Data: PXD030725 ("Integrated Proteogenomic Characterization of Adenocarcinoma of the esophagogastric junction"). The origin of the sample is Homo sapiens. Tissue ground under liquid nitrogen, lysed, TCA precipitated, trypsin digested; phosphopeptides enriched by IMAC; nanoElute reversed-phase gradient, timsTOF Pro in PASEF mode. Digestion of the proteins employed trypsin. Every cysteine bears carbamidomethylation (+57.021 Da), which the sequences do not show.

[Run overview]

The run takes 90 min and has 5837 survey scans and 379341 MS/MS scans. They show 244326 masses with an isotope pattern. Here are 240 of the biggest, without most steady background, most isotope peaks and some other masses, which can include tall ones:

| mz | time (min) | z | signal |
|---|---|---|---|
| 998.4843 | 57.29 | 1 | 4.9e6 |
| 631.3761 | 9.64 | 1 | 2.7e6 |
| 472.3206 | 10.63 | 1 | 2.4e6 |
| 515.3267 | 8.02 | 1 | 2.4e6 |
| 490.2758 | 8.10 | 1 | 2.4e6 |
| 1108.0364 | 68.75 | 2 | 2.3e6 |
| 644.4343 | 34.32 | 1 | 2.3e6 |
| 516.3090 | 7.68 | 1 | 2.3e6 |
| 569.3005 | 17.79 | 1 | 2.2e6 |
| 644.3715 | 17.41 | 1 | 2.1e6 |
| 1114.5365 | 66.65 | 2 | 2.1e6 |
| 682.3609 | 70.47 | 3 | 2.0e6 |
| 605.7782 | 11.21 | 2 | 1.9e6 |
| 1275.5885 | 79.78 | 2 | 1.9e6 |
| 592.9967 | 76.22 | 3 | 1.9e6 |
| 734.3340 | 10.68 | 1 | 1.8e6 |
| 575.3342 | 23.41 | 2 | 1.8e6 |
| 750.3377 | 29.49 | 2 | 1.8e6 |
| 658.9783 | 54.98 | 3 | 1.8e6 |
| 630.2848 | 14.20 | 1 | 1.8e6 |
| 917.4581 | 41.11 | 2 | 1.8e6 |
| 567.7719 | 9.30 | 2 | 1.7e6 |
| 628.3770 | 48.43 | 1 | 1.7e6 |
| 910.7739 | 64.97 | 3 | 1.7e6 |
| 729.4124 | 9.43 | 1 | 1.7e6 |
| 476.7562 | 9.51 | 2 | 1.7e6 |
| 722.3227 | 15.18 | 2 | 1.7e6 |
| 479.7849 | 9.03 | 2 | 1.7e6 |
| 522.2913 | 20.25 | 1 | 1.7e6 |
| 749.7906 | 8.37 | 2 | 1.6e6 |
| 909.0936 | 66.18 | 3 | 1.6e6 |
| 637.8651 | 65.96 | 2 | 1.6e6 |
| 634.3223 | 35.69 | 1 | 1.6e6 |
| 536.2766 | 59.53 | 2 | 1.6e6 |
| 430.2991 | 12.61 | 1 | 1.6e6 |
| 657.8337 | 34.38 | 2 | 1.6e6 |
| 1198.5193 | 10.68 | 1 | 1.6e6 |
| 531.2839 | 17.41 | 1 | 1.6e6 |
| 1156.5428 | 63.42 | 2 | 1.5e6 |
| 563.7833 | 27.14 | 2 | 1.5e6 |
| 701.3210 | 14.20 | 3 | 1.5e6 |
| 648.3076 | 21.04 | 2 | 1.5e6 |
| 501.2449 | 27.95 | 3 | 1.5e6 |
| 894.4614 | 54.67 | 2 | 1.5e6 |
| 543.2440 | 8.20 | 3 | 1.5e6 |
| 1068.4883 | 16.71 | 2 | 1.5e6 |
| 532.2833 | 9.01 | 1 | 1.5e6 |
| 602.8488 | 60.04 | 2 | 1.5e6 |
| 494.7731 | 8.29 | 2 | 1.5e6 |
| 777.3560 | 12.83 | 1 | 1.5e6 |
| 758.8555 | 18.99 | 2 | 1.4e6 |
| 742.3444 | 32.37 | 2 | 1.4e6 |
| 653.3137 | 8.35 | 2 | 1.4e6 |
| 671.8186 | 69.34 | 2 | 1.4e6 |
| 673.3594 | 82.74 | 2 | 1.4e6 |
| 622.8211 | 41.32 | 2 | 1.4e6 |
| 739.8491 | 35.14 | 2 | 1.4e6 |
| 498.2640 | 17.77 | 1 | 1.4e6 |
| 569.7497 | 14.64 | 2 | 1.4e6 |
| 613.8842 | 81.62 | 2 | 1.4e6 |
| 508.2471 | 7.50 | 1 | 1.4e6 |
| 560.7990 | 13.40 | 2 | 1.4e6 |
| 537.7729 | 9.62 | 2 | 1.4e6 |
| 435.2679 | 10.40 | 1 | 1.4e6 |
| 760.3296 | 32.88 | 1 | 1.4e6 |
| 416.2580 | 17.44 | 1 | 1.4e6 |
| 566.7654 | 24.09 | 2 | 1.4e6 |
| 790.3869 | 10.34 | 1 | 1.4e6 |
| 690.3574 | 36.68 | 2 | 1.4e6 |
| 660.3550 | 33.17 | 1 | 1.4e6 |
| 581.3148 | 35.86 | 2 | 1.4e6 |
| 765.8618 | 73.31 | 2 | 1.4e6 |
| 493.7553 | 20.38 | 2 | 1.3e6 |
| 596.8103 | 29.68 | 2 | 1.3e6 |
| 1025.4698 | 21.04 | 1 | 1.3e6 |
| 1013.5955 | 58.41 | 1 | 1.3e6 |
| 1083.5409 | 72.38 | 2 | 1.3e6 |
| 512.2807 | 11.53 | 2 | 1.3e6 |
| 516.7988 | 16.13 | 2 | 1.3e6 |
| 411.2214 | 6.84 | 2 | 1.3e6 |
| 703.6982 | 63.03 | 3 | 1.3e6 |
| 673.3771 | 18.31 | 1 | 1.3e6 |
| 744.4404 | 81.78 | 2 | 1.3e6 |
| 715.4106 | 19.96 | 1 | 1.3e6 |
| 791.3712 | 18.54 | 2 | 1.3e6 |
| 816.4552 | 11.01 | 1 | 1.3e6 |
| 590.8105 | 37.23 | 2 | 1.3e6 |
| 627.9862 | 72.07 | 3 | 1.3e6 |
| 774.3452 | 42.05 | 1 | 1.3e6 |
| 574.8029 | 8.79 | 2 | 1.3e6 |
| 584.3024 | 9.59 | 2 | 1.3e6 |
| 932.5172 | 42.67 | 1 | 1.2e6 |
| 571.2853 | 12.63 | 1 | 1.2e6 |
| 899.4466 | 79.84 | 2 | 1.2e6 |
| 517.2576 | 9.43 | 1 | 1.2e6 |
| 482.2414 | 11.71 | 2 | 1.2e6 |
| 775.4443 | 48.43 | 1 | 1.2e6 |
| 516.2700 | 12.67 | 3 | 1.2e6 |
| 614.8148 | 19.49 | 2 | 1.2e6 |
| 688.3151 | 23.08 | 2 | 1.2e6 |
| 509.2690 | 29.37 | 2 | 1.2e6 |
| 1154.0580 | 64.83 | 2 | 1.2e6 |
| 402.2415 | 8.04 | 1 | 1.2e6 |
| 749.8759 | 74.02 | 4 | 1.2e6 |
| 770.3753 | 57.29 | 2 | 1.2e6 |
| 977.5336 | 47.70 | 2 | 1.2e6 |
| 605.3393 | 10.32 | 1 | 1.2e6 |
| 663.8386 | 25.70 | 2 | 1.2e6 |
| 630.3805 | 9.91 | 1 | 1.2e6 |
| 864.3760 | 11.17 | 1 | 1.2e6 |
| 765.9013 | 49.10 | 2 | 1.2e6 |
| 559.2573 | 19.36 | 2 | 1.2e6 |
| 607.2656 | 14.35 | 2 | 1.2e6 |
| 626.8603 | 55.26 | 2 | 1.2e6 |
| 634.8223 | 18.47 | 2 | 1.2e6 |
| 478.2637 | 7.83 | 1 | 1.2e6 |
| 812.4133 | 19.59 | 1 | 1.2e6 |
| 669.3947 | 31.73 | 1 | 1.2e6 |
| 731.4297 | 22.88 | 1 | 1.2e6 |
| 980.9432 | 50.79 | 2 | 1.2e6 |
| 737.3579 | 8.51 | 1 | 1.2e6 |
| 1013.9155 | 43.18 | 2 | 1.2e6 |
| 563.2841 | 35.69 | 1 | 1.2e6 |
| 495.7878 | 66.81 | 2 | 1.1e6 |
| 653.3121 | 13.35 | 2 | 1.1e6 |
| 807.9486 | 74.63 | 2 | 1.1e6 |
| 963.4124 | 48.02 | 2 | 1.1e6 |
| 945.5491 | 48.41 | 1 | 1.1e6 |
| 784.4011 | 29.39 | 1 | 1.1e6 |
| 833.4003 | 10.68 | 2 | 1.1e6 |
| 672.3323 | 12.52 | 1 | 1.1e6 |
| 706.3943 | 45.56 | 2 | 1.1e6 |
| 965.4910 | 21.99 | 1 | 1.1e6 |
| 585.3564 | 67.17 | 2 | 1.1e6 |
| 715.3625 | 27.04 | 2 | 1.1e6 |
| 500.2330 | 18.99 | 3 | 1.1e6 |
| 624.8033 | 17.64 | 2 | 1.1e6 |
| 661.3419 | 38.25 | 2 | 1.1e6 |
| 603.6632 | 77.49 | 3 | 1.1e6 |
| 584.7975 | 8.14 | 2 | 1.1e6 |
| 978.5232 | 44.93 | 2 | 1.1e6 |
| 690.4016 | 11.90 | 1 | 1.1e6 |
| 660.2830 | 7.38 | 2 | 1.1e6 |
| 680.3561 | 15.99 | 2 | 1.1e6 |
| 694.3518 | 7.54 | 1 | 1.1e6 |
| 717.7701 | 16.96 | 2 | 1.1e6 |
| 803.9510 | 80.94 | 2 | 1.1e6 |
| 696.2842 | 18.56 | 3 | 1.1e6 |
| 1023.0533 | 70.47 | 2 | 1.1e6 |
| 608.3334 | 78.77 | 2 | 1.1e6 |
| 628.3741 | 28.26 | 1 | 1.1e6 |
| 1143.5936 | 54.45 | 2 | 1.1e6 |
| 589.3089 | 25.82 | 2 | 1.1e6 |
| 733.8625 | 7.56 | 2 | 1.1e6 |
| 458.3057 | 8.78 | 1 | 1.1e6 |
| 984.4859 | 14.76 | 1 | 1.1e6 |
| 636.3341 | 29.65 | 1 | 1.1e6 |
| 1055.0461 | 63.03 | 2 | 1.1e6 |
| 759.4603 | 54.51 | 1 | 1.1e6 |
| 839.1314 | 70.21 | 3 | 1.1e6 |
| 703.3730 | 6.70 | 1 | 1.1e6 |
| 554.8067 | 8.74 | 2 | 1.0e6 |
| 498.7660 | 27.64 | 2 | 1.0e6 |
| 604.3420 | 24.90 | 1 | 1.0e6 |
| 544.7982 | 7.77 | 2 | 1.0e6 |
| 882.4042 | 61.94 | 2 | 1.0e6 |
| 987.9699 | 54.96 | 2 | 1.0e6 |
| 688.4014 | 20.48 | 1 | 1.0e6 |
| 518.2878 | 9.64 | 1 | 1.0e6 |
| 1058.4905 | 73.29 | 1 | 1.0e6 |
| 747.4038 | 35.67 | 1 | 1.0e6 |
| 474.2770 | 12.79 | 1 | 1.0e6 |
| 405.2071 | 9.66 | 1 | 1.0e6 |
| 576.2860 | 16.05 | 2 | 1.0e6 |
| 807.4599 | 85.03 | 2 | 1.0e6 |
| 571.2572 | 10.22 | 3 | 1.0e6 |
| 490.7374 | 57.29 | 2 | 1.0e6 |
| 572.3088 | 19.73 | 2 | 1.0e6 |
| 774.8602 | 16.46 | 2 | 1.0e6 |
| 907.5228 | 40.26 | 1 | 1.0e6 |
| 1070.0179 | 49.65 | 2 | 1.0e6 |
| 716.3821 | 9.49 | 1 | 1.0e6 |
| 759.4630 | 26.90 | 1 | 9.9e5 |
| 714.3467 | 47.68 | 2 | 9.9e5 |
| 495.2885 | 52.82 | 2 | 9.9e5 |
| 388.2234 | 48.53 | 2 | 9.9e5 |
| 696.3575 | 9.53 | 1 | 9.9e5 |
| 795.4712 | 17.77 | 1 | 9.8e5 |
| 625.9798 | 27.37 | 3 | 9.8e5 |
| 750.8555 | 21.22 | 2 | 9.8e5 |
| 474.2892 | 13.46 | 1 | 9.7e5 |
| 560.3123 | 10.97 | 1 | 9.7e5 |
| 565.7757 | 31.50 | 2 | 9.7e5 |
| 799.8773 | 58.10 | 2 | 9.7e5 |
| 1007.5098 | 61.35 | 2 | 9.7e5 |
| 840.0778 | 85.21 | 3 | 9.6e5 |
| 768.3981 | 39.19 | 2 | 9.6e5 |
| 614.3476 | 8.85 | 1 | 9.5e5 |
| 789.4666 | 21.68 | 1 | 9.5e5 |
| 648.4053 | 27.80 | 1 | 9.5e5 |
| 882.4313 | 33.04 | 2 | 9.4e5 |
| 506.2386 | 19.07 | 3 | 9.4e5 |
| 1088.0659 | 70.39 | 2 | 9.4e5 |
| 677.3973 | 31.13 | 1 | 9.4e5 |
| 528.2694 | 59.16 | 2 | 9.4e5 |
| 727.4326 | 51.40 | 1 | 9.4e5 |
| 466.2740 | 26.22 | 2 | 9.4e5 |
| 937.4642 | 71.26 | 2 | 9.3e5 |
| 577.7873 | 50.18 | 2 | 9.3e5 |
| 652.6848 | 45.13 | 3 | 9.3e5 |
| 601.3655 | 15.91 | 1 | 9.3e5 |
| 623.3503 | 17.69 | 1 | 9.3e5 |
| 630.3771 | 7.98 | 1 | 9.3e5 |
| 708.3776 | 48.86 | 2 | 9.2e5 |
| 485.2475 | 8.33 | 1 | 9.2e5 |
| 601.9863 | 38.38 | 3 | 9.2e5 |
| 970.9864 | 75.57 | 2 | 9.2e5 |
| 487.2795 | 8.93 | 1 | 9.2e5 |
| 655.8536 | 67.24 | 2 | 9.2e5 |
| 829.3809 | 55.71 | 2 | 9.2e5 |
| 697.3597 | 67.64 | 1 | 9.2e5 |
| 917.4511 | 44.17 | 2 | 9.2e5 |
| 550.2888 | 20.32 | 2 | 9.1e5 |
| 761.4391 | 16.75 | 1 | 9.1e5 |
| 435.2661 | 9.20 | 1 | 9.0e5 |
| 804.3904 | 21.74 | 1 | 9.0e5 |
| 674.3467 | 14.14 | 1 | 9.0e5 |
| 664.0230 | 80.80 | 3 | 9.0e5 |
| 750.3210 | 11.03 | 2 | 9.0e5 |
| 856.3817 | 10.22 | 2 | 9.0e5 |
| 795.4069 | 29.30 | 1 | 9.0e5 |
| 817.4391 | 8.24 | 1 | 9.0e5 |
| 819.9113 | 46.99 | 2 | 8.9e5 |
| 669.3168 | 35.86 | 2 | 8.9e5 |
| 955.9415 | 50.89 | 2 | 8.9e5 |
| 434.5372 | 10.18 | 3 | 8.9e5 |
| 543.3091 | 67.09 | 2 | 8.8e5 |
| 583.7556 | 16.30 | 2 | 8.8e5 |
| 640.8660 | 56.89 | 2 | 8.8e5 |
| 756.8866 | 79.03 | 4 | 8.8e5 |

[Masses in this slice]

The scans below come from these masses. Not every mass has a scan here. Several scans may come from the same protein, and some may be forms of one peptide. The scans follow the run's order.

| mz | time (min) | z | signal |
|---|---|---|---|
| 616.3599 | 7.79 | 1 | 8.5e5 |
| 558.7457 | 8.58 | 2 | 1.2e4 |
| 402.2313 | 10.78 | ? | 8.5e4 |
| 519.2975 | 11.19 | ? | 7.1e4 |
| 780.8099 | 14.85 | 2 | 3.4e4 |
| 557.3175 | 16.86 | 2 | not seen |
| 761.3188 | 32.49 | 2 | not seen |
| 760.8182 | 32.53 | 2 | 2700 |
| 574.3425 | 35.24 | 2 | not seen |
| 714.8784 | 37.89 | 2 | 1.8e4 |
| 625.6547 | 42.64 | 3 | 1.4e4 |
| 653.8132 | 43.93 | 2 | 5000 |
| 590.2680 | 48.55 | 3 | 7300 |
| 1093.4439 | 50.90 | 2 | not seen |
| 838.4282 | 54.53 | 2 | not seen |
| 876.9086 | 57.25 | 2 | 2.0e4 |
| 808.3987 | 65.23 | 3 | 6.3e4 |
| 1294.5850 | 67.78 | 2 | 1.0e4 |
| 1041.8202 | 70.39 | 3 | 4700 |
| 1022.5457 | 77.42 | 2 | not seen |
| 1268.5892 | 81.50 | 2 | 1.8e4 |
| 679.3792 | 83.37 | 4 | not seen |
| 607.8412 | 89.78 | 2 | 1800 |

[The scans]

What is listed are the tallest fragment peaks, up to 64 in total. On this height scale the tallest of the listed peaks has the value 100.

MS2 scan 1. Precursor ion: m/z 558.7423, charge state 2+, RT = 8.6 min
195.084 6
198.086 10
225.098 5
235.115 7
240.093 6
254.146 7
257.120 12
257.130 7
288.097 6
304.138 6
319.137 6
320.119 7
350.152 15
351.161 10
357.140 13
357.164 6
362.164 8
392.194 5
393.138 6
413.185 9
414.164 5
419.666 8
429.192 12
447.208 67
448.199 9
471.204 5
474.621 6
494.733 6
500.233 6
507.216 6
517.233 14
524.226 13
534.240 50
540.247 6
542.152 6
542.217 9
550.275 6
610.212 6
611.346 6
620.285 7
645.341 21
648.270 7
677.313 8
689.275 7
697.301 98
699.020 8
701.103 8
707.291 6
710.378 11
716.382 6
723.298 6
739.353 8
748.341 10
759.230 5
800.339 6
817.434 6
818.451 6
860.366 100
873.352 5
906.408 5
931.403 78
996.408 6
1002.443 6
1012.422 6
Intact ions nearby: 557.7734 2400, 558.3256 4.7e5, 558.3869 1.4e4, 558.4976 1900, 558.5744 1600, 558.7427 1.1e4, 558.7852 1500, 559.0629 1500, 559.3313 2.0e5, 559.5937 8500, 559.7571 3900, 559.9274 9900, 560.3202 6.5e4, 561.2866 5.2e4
Matched peaks: 240.093 = b3-NH3 | 257.120 = b3 | 350.152 = y3 | 414.164 = int. YYS | 447.208 = y4 | 534.240 = y5 | 697.301 = y6 | 860.366 = y7 | 931.403 = y8 | 1002.443 = y9
ID: NAAYYSPHGH, 99%
Protein: Eukaryotic translation initiation factor 2A (EIF2A, Q9BY44)

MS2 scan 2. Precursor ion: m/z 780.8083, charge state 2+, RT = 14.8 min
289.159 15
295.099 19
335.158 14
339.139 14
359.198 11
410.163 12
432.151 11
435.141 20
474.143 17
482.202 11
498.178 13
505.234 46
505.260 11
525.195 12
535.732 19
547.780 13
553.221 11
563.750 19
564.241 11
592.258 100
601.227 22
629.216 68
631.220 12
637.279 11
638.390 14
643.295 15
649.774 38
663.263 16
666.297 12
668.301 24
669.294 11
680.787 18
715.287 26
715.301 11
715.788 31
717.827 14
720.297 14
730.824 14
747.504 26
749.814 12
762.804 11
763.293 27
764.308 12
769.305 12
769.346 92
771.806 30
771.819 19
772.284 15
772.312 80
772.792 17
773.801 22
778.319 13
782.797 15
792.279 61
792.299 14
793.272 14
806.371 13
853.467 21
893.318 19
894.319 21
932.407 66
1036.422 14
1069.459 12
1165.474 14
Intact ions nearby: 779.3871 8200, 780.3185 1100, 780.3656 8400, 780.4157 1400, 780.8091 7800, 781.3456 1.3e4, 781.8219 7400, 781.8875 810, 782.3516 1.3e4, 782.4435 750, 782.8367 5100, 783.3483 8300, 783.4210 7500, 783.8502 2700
Matched peaks: 289.159 = y2 | 432.151 = int. EMNG | 525.195 = b4 | 592.258 = y9++ | 649.774 = y10++ | 720.297 = y6 | 771.819 = parent-H2O++ | 772.312 = parent-NH3++ | 1036.422 = y8 | 1165.474 = y9-H2O
ID: DFDFCREMNGNR, 90%
Protein: SR-related and CTD-associated factor 8 (SCAF8, Q9UPN6)

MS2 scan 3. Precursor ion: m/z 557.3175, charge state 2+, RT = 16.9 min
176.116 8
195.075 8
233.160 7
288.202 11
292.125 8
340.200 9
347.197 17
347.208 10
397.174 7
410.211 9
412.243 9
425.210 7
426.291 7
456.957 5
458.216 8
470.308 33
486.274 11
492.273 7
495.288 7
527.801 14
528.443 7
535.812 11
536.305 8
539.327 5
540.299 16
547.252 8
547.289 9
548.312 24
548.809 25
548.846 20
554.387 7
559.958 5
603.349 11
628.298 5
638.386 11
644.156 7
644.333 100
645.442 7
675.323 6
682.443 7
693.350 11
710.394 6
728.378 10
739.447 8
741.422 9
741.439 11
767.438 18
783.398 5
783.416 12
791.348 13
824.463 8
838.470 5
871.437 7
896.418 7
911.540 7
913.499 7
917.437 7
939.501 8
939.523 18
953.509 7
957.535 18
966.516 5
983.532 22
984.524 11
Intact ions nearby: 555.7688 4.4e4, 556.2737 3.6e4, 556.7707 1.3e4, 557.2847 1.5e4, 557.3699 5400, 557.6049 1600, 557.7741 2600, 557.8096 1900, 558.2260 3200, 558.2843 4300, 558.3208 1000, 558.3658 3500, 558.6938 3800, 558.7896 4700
Matched peaks: 347.208 = y3 | 470.308 = b4 | 492.273 = y9-NH3++ | 547.289 = y5 | 548.312 = parent-H2O++ | 548.809 = parent-NH3++ | 638.386 = b6 | 644.333 = y6 | 739.447 = a7 | 767.438 = b7 | 783.416 = y7-NH3 | 939.523 = b9 | 983.532 = y9-NH3
ID: LSLRPAETAR, 95%
Protein: Mitochondrial dynamics protein MIEF1 (MIEF1, Q9NQG6)

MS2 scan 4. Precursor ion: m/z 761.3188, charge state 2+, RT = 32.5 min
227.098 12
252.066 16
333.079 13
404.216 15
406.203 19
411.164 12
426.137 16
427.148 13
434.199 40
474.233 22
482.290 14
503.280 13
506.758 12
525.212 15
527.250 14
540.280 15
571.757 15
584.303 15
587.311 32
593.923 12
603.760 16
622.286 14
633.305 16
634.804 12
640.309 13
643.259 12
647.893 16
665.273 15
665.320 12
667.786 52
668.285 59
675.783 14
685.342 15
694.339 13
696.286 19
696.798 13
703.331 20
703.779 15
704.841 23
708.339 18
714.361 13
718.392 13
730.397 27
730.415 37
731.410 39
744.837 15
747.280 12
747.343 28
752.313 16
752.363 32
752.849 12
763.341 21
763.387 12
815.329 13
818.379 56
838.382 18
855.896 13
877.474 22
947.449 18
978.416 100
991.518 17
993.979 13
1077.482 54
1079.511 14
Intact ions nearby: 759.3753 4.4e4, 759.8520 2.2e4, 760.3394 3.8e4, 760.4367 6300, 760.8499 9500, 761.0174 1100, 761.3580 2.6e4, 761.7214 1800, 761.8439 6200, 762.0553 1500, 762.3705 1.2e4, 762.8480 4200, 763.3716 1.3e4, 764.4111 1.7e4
Matched peaks: 426.137 = b4-H2O | 474.233 = y4 | 525.212 = b5-H2O | 587.311 = y5 | 667.786 = y11++ | 668.285 = y11++ iso1 | 696.286 = y12++ | 747.343 = y6 | 752.313 = parent-NH3++ | 818.379 = y7 | 978.416 = y8 | 1077.482 = y9
ID: EGPCVCACLSDRP via the M+1 peak, 99%
Protein: Isoform 2 of Cathepsin E (CTSE, P14091-2)

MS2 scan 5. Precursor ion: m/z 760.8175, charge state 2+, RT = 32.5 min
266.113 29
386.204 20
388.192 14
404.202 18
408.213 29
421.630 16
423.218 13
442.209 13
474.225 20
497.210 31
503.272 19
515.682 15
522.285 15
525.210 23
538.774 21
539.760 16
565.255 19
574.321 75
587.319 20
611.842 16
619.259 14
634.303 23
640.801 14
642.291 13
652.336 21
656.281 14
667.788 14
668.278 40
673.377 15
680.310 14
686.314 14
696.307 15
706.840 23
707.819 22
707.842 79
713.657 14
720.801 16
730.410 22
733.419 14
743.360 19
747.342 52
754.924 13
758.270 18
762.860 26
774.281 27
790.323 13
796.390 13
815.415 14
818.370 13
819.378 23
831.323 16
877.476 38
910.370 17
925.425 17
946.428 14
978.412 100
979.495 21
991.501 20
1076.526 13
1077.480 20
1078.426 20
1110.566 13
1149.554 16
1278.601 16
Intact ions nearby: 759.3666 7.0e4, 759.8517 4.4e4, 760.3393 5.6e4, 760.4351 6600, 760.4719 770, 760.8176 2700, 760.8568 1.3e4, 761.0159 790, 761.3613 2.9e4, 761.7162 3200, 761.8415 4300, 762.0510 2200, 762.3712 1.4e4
Matched peaks: 266.113 = b3-H2O | 474.225 = y4 | 525.210 = b5-H2O | 587.319 = y5 | 619.259 = y10++ | 667.788 = y11++ | 696.307 = y12++ | 747.342 = y6 | 774.281 = b7 | 818.370 = y7 | 978.412 = y8 | 1077.480 = y9
ID: EGPCVCACLSDRP, 99%
Protein: Isoform 2 of Cathepsin E (CTSE, P14091-2)
Further peaks fit a co-eluting peptide: IEDGNNFGVAVQEK, charge 2, m/z 760.37; its peaks: 574.321 = y5 | 730.410 = y7 | 877.476 = y8 | 946.428 = b9

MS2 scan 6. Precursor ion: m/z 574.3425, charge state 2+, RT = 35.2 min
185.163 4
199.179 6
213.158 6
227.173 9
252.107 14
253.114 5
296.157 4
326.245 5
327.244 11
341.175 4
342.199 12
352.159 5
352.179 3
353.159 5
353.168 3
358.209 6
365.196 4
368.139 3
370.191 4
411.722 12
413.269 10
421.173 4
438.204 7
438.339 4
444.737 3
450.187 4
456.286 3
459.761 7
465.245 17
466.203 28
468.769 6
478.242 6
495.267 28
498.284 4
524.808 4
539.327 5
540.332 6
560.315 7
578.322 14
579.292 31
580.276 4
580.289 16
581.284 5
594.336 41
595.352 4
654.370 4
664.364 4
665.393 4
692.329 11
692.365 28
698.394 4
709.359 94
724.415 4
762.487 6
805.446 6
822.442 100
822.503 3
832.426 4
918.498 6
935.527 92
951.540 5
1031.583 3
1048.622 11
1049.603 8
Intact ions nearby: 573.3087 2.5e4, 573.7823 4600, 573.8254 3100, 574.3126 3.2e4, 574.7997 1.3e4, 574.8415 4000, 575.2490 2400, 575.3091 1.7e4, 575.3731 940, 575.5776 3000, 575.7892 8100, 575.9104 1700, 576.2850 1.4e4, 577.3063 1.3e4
Matched peaks: 185.163 = a2 | 199.179 = int. LL-CO | 213.158 = b2 | 227.173 = int. LL | 252.107 = int. HN | 326.245 = b3 | 341.175 = y3-NH3 | 342.199 = int. LID | 352.159 = int. DVH | 358.209 = y3 | 411.722 = y7++ | 459.761 = y8-NH3++ | 465.245 = int. IDVH | 466.203 = int. DVHN | 478.242 = y4-NH3 | 495.267 = y4 | 524.808 = y9++ | 594.336 = y5 | 692.329 = y6-NH3 | 709.359 = y6 | 822.442 = y7 | 918.498 = y8-NH3 | 935.527 = y8 | 1031.583 = y9-NH3 | 1048.622 = y9
ID: VLLIDVHNPK, 99%
Protein: Peptidyl-prolyl cis-trans isomerase FKBP10 (FKBP10, Q96AY3)

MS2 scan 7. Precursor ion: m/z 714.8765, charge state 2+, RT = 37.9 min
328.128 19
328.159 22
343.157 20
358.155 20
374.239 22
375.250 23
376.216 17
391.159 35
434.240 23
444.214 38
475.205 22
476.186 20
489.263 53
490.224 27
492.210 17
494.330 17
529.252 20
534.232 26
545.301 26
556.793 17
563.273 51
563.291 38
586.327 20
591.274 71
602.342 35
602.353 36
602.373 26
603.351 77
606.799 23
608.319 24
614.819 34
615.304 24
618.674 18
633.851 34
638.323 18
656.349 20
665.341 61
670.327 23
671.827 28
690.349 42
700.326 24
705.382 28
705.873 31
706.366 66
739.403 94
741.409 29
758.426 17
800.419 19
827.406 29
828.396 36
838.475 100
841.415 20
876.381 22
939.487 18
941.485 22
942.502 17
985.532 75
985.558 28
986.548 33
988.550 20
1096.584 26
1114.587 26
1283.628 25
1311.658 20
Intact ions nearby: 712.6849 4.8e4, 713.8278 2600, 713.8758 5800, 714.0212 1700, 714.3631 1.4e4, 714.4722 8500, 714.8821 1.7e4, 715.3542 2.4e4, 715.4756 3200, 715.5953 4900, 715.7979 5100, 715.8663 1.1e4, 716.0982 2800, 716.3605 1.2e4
Matched peaks: 374.239 = y3 | 391.159 = int. NEF | 444.214 = b4 | 489.263 = y4 | 492.210 = int. TNEF | 591.274 = b5 | 602.353 = y5 | 614.819 = y10++ | 656.349 = y11-H2O++ | 665.341 = y11++ | 690.349 = b6 | 705.873 = parent-H2O++ | 706.366 = parent-NH3++ | 739.403 = y6 | 827.406 = b7 | 838.475 = y7 | 985.558 = y8 | 1096.584 = y9-H2O | 1114.587 = y9 | 1311.658 = y11-H2O
ID: VTNEFVHIN[Deamidated]NLK, 95%
Protein: Serine/threonine-protein phosphatase 6 catalytic subunit (PPP6C, O00743)

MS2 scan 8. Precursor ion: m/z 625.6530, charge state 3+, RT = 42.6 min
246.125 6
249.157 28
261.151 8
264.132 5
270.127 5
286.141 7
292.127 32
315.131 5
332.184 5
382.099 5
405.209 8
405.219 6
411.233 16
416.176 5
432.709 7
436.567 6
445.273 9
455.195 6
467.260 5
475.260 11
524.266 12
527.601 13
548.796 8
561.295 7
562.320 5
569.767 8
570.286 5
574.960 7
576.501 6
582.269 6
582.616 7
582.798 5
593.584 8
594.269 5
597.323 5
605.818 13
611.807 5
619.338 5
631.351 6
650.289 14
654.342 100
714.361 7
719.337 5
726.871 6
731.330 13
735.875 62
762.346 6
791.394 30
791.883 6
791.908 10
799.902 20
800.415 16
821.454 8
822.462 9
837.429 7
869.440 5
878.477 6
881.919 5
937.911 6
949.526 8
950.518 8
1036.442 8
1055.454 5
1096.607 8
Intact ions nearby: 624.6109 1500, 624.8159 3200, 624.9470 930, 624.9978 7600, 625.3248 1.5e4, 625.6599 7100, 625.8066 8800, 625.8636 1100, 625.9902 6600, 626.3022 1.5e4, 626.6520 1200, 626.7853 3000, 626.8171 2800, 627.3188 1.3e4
Matched peaks: 249.157 = a2 | 261.151 = y2 | 264.132 = int. YQ-CO | 292.127 = int. YQ | 405.209 = b3 | 411.233 = y8++ | 445.273 = y4 | 475.260 = y10++ | 548.796 = y11++ | 605.818 = y12++ | 654.342 = y13++ | 735.875 = y14++ | 762.346 = b6-NH3 | 791.394 = y15-NH3++ | 799.902 = y15++ | 821.454 = y8 | 878.477 = y9 | 949.526 = y10
ID: LYQYPNFAGPHAALANK, 99%
Protein: Eukaryotic translation initiation factor 2A (EIF2A, Q9BY44)

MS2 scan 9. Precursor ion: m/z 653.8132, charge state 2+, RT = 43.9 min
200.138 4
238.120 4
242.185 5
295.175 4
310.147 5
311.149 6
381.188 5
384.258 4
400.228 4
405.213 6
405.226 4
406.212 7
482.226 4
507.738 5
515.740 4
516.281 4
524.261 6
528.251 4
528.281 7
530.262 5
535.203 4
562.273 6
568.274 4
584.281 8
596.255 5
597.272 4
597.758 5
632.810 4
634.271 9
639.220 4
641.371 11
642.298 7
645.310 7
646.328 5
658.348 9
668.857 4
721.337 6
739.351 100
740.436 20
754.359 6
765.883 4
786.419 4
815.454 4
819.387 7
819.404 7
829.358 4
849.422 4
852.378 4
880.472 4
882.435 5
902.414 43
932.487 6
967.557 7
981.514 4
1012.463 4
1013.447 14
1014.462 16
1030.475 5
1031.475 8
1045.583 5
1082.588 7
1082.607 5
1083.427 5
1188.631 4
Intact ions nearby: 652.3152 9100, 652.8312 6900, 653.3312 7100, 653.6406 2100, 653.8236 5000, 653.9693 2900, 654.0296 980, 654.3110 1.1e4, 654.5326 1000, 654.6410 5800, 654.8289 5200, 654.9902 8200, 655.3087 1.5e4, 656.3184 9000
Compared with scan 8, this peptide measures about 568.33 Da lighter. Shared peaks include that scan's b3. Shifted by that mass, divided by the ion's charge: that scan's y9 to 310.147 (y3 here), y15++ to 515.740 (y9++ here).
Matched peaks: 310.147 = y3 | 381.188 = y4 | 405.213 = b3 | 515.740 = y9++ | 528.251 = y5 | 568.274 = b4 | 584.281 = int. PNFAGP | 597.272 = y10++ | 642.298 = y6 | 739.351 = y7 | 902.414 = y8 | 1013.447 = y9-NH3 | 1030.475 = y9
ID: LYQYPNFAGPH, 99%
Protein: Eukaryotic translation initiation factor 2A (EIF2A, Q9BY44)

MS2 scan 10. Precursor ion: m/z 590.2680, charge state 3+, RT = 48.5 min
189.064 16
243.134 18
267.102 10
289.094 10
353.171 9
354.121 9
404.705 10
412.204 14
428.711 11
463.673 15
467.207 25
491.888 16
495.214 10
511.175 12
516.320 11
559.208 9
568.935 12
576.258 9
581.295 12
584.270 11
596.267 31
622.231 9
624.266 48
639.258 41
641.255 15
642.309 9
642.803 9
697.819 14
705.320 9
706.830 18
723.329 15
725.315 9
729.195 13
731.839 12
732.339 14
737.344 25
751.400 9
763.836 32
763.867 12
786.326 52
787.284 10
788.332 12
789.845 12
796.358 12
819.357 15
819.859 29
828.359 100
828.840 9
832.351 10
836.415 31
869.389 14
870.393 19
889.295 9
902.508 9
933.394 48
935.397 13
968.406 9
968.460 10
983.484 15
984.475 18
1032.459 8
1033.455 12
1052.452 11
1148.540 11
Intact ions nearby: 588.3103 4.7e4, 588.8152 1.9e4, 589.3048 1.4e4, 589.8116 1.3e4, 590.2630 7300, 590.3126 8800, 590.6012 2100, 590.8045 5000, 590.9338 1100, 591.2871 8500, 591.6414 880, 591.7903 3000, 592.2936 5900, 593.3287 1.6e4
Matched peaks: 243.134 = b2 | 289.094 = int. CQ | 467.207 = y7++ | 511.175 = int. EDEH | 584.270 = parent-H2O+++ | 596.267 = a5 | 622.231 = y5-NH3 | 624.266 = b5 | 639.258 = y5 | 697.819 = y11-NH3++ | 731.839 = y12-CH4SO++ | 732.339 = y12-CH4SO++ iso1 | 737.344 = b6 | 763.836 = y12++ | 786.326 = y6 | 796.358 = y13-CH4SO++ | 819.357 = y13-H2O++ | 819.859 = y13-NH3++ | 828.359 = y13++ | 836.415 = b7 | 933.394 = y7 | 968.460 = y8-CH4SO | 983.484 = b8 | 1032.459 = y8
ID: LEDEHLVFFCQM[Oxidation]GK, 99%
Protein: Thiosulfate:glutathione sulfurtransferase (TSTD1, Q8NFU3)

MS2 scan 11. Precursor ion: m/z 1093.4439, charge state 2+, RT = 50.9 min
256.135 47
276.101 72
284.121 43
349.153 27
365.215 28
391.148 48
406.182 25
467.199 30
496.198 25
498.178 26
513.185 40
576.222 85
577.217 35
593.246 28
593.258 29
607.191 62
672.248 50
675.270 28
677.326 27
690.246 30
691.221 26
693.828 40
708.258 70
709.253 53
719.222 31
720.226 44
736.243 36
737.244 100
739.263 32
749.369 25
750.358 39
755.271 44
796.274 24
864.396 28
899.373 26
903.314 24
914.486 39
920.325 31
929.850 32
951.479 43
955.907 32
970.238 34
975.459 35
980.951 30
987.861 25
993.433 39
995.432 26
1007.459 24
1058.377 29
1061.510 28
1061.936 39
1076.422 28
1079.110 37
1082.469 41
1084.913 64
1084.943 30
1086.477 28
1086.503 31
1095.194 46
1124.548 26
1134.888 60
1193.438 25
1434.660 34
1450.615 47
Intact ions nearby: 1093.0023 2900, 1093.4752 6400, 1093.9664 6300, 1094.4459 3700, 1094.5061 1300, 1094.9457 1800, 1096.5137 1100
Matched peaks: 276.101 = b2 | 406.182 = y3 | 576.222 = b4 | 708.258 = a5 | 719.222 = b5-NH3 | 736.243 = b5 | 749.369 = y6 | 864.396 = y7 | 903.314 = b7-NH3 | 920.325 = b7 | 955.907 = y15++ | 993.433 = y8 | 1084.913 = parent-NH3++ | 1193.438 = b9 | 1450.615 = y12
ID: M[Oxidation]QNWCPSWSEDETLCAR, 99%
Protein: Eukaryotic translation initiation factor 2A (EIF2A, Q9BY44)

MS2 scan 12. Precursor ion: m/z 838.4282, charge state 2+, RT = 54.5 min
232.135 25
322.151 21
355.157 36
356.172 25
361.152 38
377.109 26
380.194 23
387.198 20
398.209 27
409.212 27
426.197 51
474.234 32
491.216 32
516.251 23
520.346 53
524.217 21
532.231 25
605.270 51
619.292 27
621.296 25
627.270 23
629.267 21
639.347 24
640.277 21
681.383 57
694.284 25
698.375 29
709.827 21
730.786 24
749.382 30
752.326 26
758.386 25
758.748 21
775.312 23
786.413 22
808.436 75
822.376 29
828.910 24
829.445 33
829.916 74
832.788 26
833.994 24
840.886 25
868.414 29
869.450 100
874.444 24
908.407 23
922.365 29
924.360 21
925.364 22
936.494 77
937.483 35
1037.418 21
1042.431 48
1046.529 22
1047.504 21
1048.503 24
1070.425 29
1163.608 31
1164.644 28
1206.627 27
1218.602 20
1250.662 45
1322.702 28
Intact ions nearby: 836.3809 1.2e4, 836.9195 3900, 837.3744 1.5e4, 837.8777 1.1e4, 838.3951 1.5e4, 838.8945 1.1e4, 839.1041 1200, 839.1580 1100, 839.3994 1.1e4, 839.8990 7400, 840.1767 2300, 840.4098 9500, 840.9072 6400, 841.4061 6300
Matched peaks: 355.157 = b4 | 426.197 = b5 | 520.346 = y4 | 627.270 = b7 | 808.436 = y6 | 829.916 = parent-NH3++ | 868.414 = b9 | 936.494 = y7 | 1163.608 = y9 | 1250.662 = y10
ID: GPEAASNIQQCLFLK, 99%
Protein: E3 ubiquitin-protein ligase TRIM32 (TRIM32, Q13049)

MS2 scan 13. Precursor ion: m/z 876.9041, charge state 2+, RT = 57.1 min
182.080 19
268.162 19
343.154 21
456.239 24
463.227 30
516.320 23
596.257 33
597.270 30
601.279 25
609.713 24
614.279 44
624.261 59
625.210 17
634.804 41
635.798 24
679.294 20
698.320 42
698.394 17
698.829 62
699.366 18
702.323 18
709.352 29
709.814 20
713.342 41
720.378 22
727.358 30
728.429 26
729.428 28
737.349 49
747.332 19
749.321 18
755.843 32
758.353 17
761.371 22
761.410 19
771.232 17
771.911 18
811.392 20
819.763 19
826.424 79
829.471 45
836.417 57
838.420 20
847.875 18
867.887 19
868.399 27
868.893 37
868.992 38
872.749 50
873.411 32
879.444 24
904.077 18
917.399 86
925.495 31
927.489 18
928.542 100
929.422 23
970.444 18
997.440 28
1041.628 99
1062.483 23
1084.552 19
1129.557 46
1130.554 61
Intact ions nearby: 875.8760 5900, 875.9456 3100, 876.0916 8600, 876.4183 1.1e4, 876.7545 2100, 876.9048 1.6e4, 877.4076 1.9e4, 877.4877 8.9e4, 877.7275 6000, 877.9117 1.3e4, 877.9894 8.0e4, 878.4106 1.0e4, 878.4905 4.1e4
Compared with scan 10, the neutral mass is about 15.99 Da lighter. Recurring here: scan 10's b5, b6 and b7. Shifted by that mass, divided by the ion's charge: scan 10's y7 to 917.399, y12++ to 755.843.
Matched peaks: 463.227 = y4 | 624.261 = b5 | 698.320 = y11++ | 709.352 = a6 | 709.814 = b11++ | 737.349 = b6 | 747.332 = y12-NH3++ | 755.843 = y12++ | 836.417 = b7 | 867.887 = parent-H2O++ | 868.399 = parent-NH3++ | 868.893 = parent-NH3++ iso1 | 917.399 = y7 | 1129.557 = y9 | 1130.554 = b9
ID: LEDEHLVFFCQMGK, 99%
Protein: Thiosulfate:glutathione sulfurtransferase (TSTD1, Q8NFU3)
Further peaks fit a co-eluting peptide: VDQIQEIVTGNPTVIK, charge 2, m/z 877.49; its peaks: 713.342 = b6 | 728.429 = y7 | 826.424 = b7 | 829.471 = y8 | 925.495 = b8 | 928.542 = y9 | 1041.628 = y10

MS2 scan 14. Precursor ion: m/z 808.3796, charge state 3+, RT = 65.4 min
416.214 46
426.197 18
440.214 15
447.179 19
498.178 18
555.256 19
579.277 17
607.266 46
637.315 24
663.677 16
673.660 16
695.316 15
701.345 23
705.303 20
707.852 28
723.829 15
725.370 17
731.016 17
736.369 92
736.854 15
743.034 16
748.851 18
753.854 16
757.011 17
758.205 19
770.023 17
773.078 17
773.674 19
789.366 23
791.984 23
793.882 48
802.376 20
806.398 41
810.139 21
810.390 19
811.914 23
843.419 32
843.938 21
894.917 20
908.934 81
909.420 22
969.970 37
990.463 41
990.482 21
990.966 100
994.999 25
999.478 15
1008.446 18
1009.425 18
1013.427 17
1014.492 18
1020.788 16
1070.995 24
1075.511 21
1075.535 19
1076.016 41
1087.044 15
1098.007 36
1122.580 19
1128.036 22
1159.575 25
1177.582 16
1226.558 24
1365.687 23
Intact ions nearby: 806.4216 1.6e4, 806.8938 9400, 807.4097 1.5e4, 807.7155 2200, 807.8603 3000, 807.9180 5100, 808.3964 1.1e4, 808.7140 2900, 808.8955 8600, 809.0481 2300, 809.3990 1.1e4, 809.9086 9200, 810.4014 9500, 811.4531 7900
Matched peaks: 426.197 = b5-H2O | 579.277 = a6 | 607.266 = b6 | 707.852 = y12++ | 736.369 = y13++ | 789.366 = y21+++ | 793.882 = y14++ | 802.376 = parent-H2O+++ | 843.419 = y15++ | 908.934 = y16++ | 990.463 = y17++ | 1009.425 = b10 | 1075.511 = y19++ | 1076.016 = y19++ iso1
ID: GSEGLYMVN[Deamidated]GPPHFTESTVFPR, 40%
Protein: Eukaryotic translation initiation factor 2A (EIF2A, Q9BY44), if the peptide is right

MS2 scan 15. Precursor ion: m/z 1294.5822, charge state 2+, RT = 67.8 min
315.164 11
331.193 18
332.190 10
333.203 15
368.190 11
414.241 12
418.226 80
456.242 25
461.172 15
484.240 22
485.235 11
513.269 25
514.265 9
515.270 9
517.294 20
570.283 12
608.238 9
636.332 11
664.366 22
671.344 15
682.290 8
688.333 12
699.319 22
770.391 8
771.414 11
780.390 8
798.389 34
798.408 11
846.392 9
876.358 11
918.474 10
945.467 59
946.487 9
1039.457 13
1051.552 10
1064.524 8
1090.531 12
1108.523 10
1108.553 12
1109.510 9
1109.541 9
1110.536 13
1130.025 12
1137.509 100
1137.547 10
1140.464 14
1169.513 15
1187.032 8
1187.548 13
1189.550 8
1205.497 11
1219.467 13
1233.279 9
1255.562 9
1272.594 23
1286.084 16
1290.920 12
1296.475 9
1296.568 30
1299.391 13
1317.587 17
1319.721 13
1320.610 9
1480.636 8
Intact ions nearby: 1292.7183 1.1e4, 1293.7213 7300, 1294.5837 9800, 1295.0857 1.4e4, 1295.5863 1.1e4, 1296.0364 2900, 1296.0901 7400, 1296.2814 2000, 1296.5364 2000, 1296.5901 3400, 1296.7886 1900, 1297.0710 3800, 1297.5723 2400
Matched peaks: 315.164 = b3 | 331.193 = y3 | 418.226 = y4 | 484.240 = int. PTGEV | 513.269 = b5 | 517.294 = y5 | 570.283 = b6 | 664.366 = y6 | 682.290 = b7-NH3 | 699.319 = b7 | 780.390 = b8-H2O | 798.408 = b8 | 945.467 = b9 | 1090.531 = b10-H2O | 1108.523 = b10 | 1137.509 = y19++ | 1187.032 = y20++ | 1286.084 = parent-NH3++ | 1317.587 = y11 | 1480.636 = y12
ID: SQVPTGEVFYYSCEYNFVSPSK, 99%
Protein: Complement factor H-related protein 1 (CFHR1, Q03591) (or a close relative)

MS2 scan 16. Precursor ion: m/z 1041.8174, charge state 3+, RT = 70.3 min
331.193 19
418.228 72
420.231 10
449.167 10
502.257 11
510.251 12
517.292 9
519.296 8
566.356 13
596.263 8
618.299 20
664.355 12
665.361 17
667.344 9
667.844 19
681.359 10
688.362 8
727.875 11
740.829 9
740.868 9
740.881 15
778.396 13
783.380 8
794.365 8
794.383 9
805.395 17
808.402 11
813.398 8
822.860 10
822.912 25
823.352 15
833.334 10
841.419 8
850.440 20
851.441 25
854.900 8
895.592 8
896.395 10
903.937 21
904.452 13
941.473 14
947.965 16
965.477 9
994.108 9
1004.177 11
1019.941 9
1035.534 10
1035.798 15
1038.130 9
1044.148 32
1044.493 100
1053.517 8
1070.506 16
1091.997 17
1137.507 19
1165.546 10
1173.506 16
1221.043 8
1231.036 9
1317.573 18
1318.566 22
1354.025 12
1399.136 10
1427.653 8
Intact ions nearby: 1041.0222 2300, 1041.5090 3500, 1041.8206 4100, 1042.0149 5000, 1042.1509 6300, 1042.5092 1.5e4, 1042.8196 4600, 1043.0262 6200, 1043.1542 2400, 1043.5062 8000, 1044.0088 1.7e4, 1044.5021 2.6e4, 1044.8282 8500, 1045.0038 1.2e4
Against scan 15, the neutral mass is about 535.28 Da heavier. The peaks in common include scan 15's y3, y4, y5, y6, y11 and y19++. Moved by the same mass: scan 15's b3 to 850.440 (b7 here).
Matched peaks: 331.193 = y3 | 418.228 = y4 | 517.292 = y5 | 664.355 = y6 | 667.344 = b12++ | 740.829 = y12++ | 740.881 = b13++ | 778.396 = y7 | 813.398 = b14-H2O++ | 850.440 = b7 | 903.937 = b15++ | 941.473 = y8 | 1035.798 = parent-H2O+++ | 1070.506 = y9 | 1091.997 = b18++ | 1137.507 = y19++ | 1173.506 = b19++ | 1317.573 = y11 | 1318.566 = y11 iso1
ID: YKPFSQVPTGEVFYYSCEYNFVSPSK, 90%
Protein: Complement factor H-related protein 1 (CFHR1, Q03591) (or a close relative)

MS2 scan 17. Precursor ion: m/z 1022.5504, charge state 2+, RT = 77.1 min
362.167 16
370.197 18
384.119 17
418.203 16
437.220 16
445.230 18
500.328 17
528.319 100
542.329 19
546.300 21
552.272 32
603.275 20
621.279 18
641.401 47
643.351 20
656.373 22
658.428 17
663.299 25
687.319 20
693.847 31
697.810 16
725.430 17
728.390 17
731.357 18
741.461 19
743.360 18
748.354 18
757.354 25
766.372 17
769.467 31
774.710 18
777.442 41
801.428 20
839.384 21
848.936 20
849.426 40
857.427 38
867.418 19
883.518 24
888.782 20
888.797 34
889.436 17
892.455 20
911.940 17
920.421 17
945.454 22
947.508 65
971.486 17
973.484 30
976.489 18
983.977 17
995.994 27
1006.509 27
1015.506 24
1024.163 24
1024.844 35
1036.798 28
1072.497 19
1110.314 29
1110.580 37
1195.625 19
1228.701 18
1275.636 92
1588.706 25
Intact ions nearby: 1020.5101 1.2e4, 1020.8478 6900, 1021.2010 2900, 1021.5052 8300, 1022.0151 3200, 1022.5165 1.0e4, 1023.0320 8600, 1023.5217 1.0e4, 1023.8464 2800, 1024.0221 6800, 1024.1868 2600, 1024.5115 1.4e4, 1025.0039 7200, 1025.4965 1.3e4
Matched peaks: 500.328 = a5 | 528.319 = b5 | 641.401 = b6 | 693.847 = y12-NH3++ | 731.357 = y6 | 769.467 = b7 | 1006.509 = y8 | 1275.636 = y11
ID: IVMALLQPTAQFDAQELR, 90%
Protein: Annexin A9 (ANXA9, O76027)

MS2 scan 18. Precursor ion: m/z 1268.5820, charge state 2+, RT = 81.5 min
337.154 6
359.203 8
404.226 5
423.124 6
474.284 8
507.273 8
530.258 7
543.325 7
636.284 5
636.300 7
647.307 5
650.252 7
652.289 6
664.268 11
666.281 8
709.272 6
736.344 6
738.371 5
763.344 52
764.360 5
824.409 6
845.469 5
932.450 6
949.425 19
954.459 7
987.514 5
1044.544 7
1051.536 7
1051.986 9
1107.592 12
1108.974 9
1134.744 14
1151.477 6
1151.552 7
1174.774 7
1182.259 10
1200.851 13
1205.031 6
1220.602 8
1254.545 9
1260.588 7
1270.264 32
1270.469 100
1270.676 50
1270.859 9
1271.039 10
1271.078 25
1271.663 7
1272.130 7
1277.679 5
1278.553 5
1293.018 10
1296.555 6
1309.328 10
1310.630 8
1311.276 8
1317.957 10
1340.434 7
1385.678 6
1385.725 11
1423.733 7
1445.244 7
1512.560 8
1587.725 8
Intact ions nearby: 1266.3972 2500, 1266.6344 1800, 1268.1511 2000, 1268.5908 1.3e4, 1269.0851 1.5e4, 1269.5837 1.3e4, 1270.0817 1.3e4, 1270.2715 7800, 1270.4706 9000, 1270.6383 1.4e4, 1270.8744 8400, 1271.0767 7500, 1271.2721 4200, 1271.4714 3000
Matched peaks: 359.203 = y3 | 543.325 = y5 | 636.284 = a6 | 636.300 = y11-NH3++ | 664.268 = b6 | 763.344 = b7 | 949.425 = b8 | 1044.544 = y9 | 1151.477 = b10 | 1385.678 = y12 | 1587.725 = y14
ID: GAFCDLVWSDPEDVDTWAISPR, 90%
Protein: Serine/threonine-protein phosphatase 6 catalytic subunit (PPP6C, O00743)

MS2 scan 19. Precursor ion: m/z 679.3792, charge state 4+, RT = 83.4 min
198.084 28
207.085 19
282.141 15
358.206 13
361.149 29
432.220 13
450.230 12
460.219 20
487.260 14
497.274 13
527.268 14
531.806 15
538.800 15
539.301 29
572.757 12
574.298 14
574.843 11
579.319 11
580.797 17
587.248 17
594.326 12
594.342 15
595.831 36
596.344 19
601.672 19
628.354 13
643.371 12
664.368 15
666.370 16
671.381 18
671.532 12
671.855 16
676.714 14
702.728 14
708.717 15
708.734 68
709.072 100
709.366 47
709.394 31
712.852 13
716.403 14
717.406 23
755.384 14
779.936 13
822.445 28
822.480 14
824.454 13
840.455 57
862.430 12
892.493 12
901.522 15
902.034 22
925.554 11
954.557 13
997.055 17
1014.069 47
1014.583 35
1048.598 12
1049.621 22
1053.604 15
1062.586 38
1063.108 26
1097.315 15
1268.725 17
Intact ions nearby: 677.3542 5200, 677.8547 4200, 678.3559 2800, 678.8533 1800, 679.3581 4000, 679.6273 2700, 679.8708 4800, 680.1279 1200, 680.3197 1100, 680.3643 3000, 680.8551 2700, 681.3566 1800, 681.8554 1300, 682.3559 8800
Relative to scan 6, this peptide measures about 1566.82 Da heavier. Recurring here: scan 6's y3, y5, y6 and y7.
Matched peaks: 358.206 = y3 | 361.149 = b4-H2O | 460.219 = b5-H2O | 594.342 = y5 | 708.734 = y19+++ | 709.072 = y19+++ iso1 | 709.366 = y6 | 716.403 = y12++ | 822.445 = y7 | 822.480 = y14++ | 824.454 = b23+++ | 901.522 = y16++ | 1014.069 = y18++ | 1048.598 = y9 | 1053.604 = y19-H2O++ | 1062.586 = y19++
ID: GYGTVIPPQASLVFHVLLIDVHNPK, 90%
Protein: Peptidyl-prolyl cis-trans isomerase FKBP10 (FKBP10, Q96AY3)

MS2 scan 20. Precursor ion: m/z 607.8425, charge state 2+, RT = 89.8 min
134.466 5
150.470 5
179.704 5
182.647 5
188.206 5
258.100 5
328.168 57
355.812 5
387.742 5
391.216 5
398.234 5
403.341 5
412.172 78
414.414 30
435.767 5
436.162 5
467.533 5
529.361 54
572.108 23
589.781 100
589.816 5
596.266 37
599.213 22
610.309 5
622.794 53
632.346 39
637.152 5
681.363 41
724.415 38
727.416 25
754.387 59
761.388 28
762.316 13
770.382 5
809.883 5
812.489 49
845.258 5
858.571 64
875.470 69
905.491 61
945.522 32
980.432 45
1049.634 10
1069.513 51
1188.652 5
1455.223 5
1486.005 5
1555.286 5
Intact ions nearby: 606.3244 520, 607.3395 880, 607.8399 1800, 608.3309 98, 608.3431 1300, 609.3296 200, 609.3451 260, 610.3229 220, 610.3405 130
Matched peaks: 905.491 = b7 | 945.522 = y7
ID: [Acetyl]-ARPRPREYK, 90%
Protein: Hepatoma-derived growth factor-related protein 3 (HDGFL3, Q9Y3E1)

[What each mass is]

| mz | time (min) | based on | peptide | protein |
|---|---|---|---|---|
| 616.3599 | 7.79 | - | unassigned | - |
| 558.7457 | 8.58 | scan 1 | NAAYYSPHGH | EIF2A |
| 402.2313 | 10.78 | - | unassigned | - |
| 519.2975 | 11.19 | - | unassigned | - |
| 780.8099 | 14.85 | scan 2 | DFDFCREMNGNR | SCAF8 |
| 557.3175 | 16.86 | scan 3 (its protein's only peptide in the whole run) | LSLRPAETAR | MIEF1 (rests on one peptide) |
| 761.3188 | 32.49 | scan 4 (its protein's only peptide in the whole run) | EGPCVCACLSDRP via the M+1 peak | CTSE (rests on one peptide) |
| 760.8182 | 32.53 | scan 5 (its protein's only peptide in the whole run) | EGPCVCACLSDRP | CTSE (rests on one peptide) |
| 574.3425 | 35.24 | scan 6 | VLLIDVHNPK | FKBP10 |
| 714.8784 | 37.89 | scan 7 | VTNEFVHIN[Deamidated]NLK | PPP6C |
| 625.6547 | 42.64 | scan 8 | LYQYPNFAGPHAALANK | EIF2A |
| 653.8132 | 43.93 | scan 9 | LYQYPNFAGPH | EIF2A |
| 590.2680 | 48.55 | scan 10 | LEDEHLVFFCQM[Oxidation]GK | TSTD1 |
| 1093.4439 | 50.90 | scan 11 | M[Oxidation]QNWCPSWSEDETLCAR | EIF2A |
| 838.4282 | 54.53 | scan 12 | GPEAASNIQQCLFLK | TRIM32 |
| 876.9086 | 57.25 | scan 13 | LEDEHLVFFCQMGK | TSTD1 |
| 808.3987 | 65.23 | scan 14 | GSEGLYMVN[Deamidated]GPPHFTESTVFPR (only a guess) | EIF2A, if the peptide is right |
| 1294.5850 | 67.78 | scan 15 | SQVPTGEVFYYSCEYNFVSPSK | CFHR1 (or a close relative) |
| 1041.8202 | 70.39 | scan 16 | YKPFSQVPTGEVFYYSCEYNFVSPSK | CFHR1 (or a close relative) |
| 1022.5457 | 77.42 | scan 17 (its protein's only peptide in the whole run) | IVMALLQPTAQFDAQELR | ANXA9 (rests on one peptide) |
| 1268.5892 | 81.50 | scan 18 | GAFCDLVWSDPEDVDTWAISPR | PPP6C |
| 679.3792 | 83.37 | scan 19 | GYGTVIPPQASLVFHVLLIDVHNPK | FKBP10 |
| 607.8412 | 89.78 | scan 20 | [Acetyl]-ARPRPREYK | HDGFL3 |

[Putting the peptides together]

- Scans 1, 8, 9 and 11: 4 peptides of Eukaryotic translation initiation factor 2A (EIF2A, Q9BY44). These scans cover residues 128-144, 200-216 and 318-327 of its 585 residues. Scan 14 may belong here too.
- Scans 6 and 19: 2 peptides of Peptidyl-prolyl cis-trans isomerase FKBP10 (FKBP10, Q96AY3). These scans cover residues 241-265 of its 582 residues.
- Scans 7 and 18: 2 peptides of Serine/threonine-protein phosphatase 6 catalytic subunit (PPP6C, O00743). These scans cover residues 189-210 and 220-231 of its 305 residues.
- Scans 15 and 16: 2 peptides of Complement factor H-related protein 1 (CFHR1, Q03591). These scans cover residues 39-64 of its 330 residues. Each could also come from a close relative.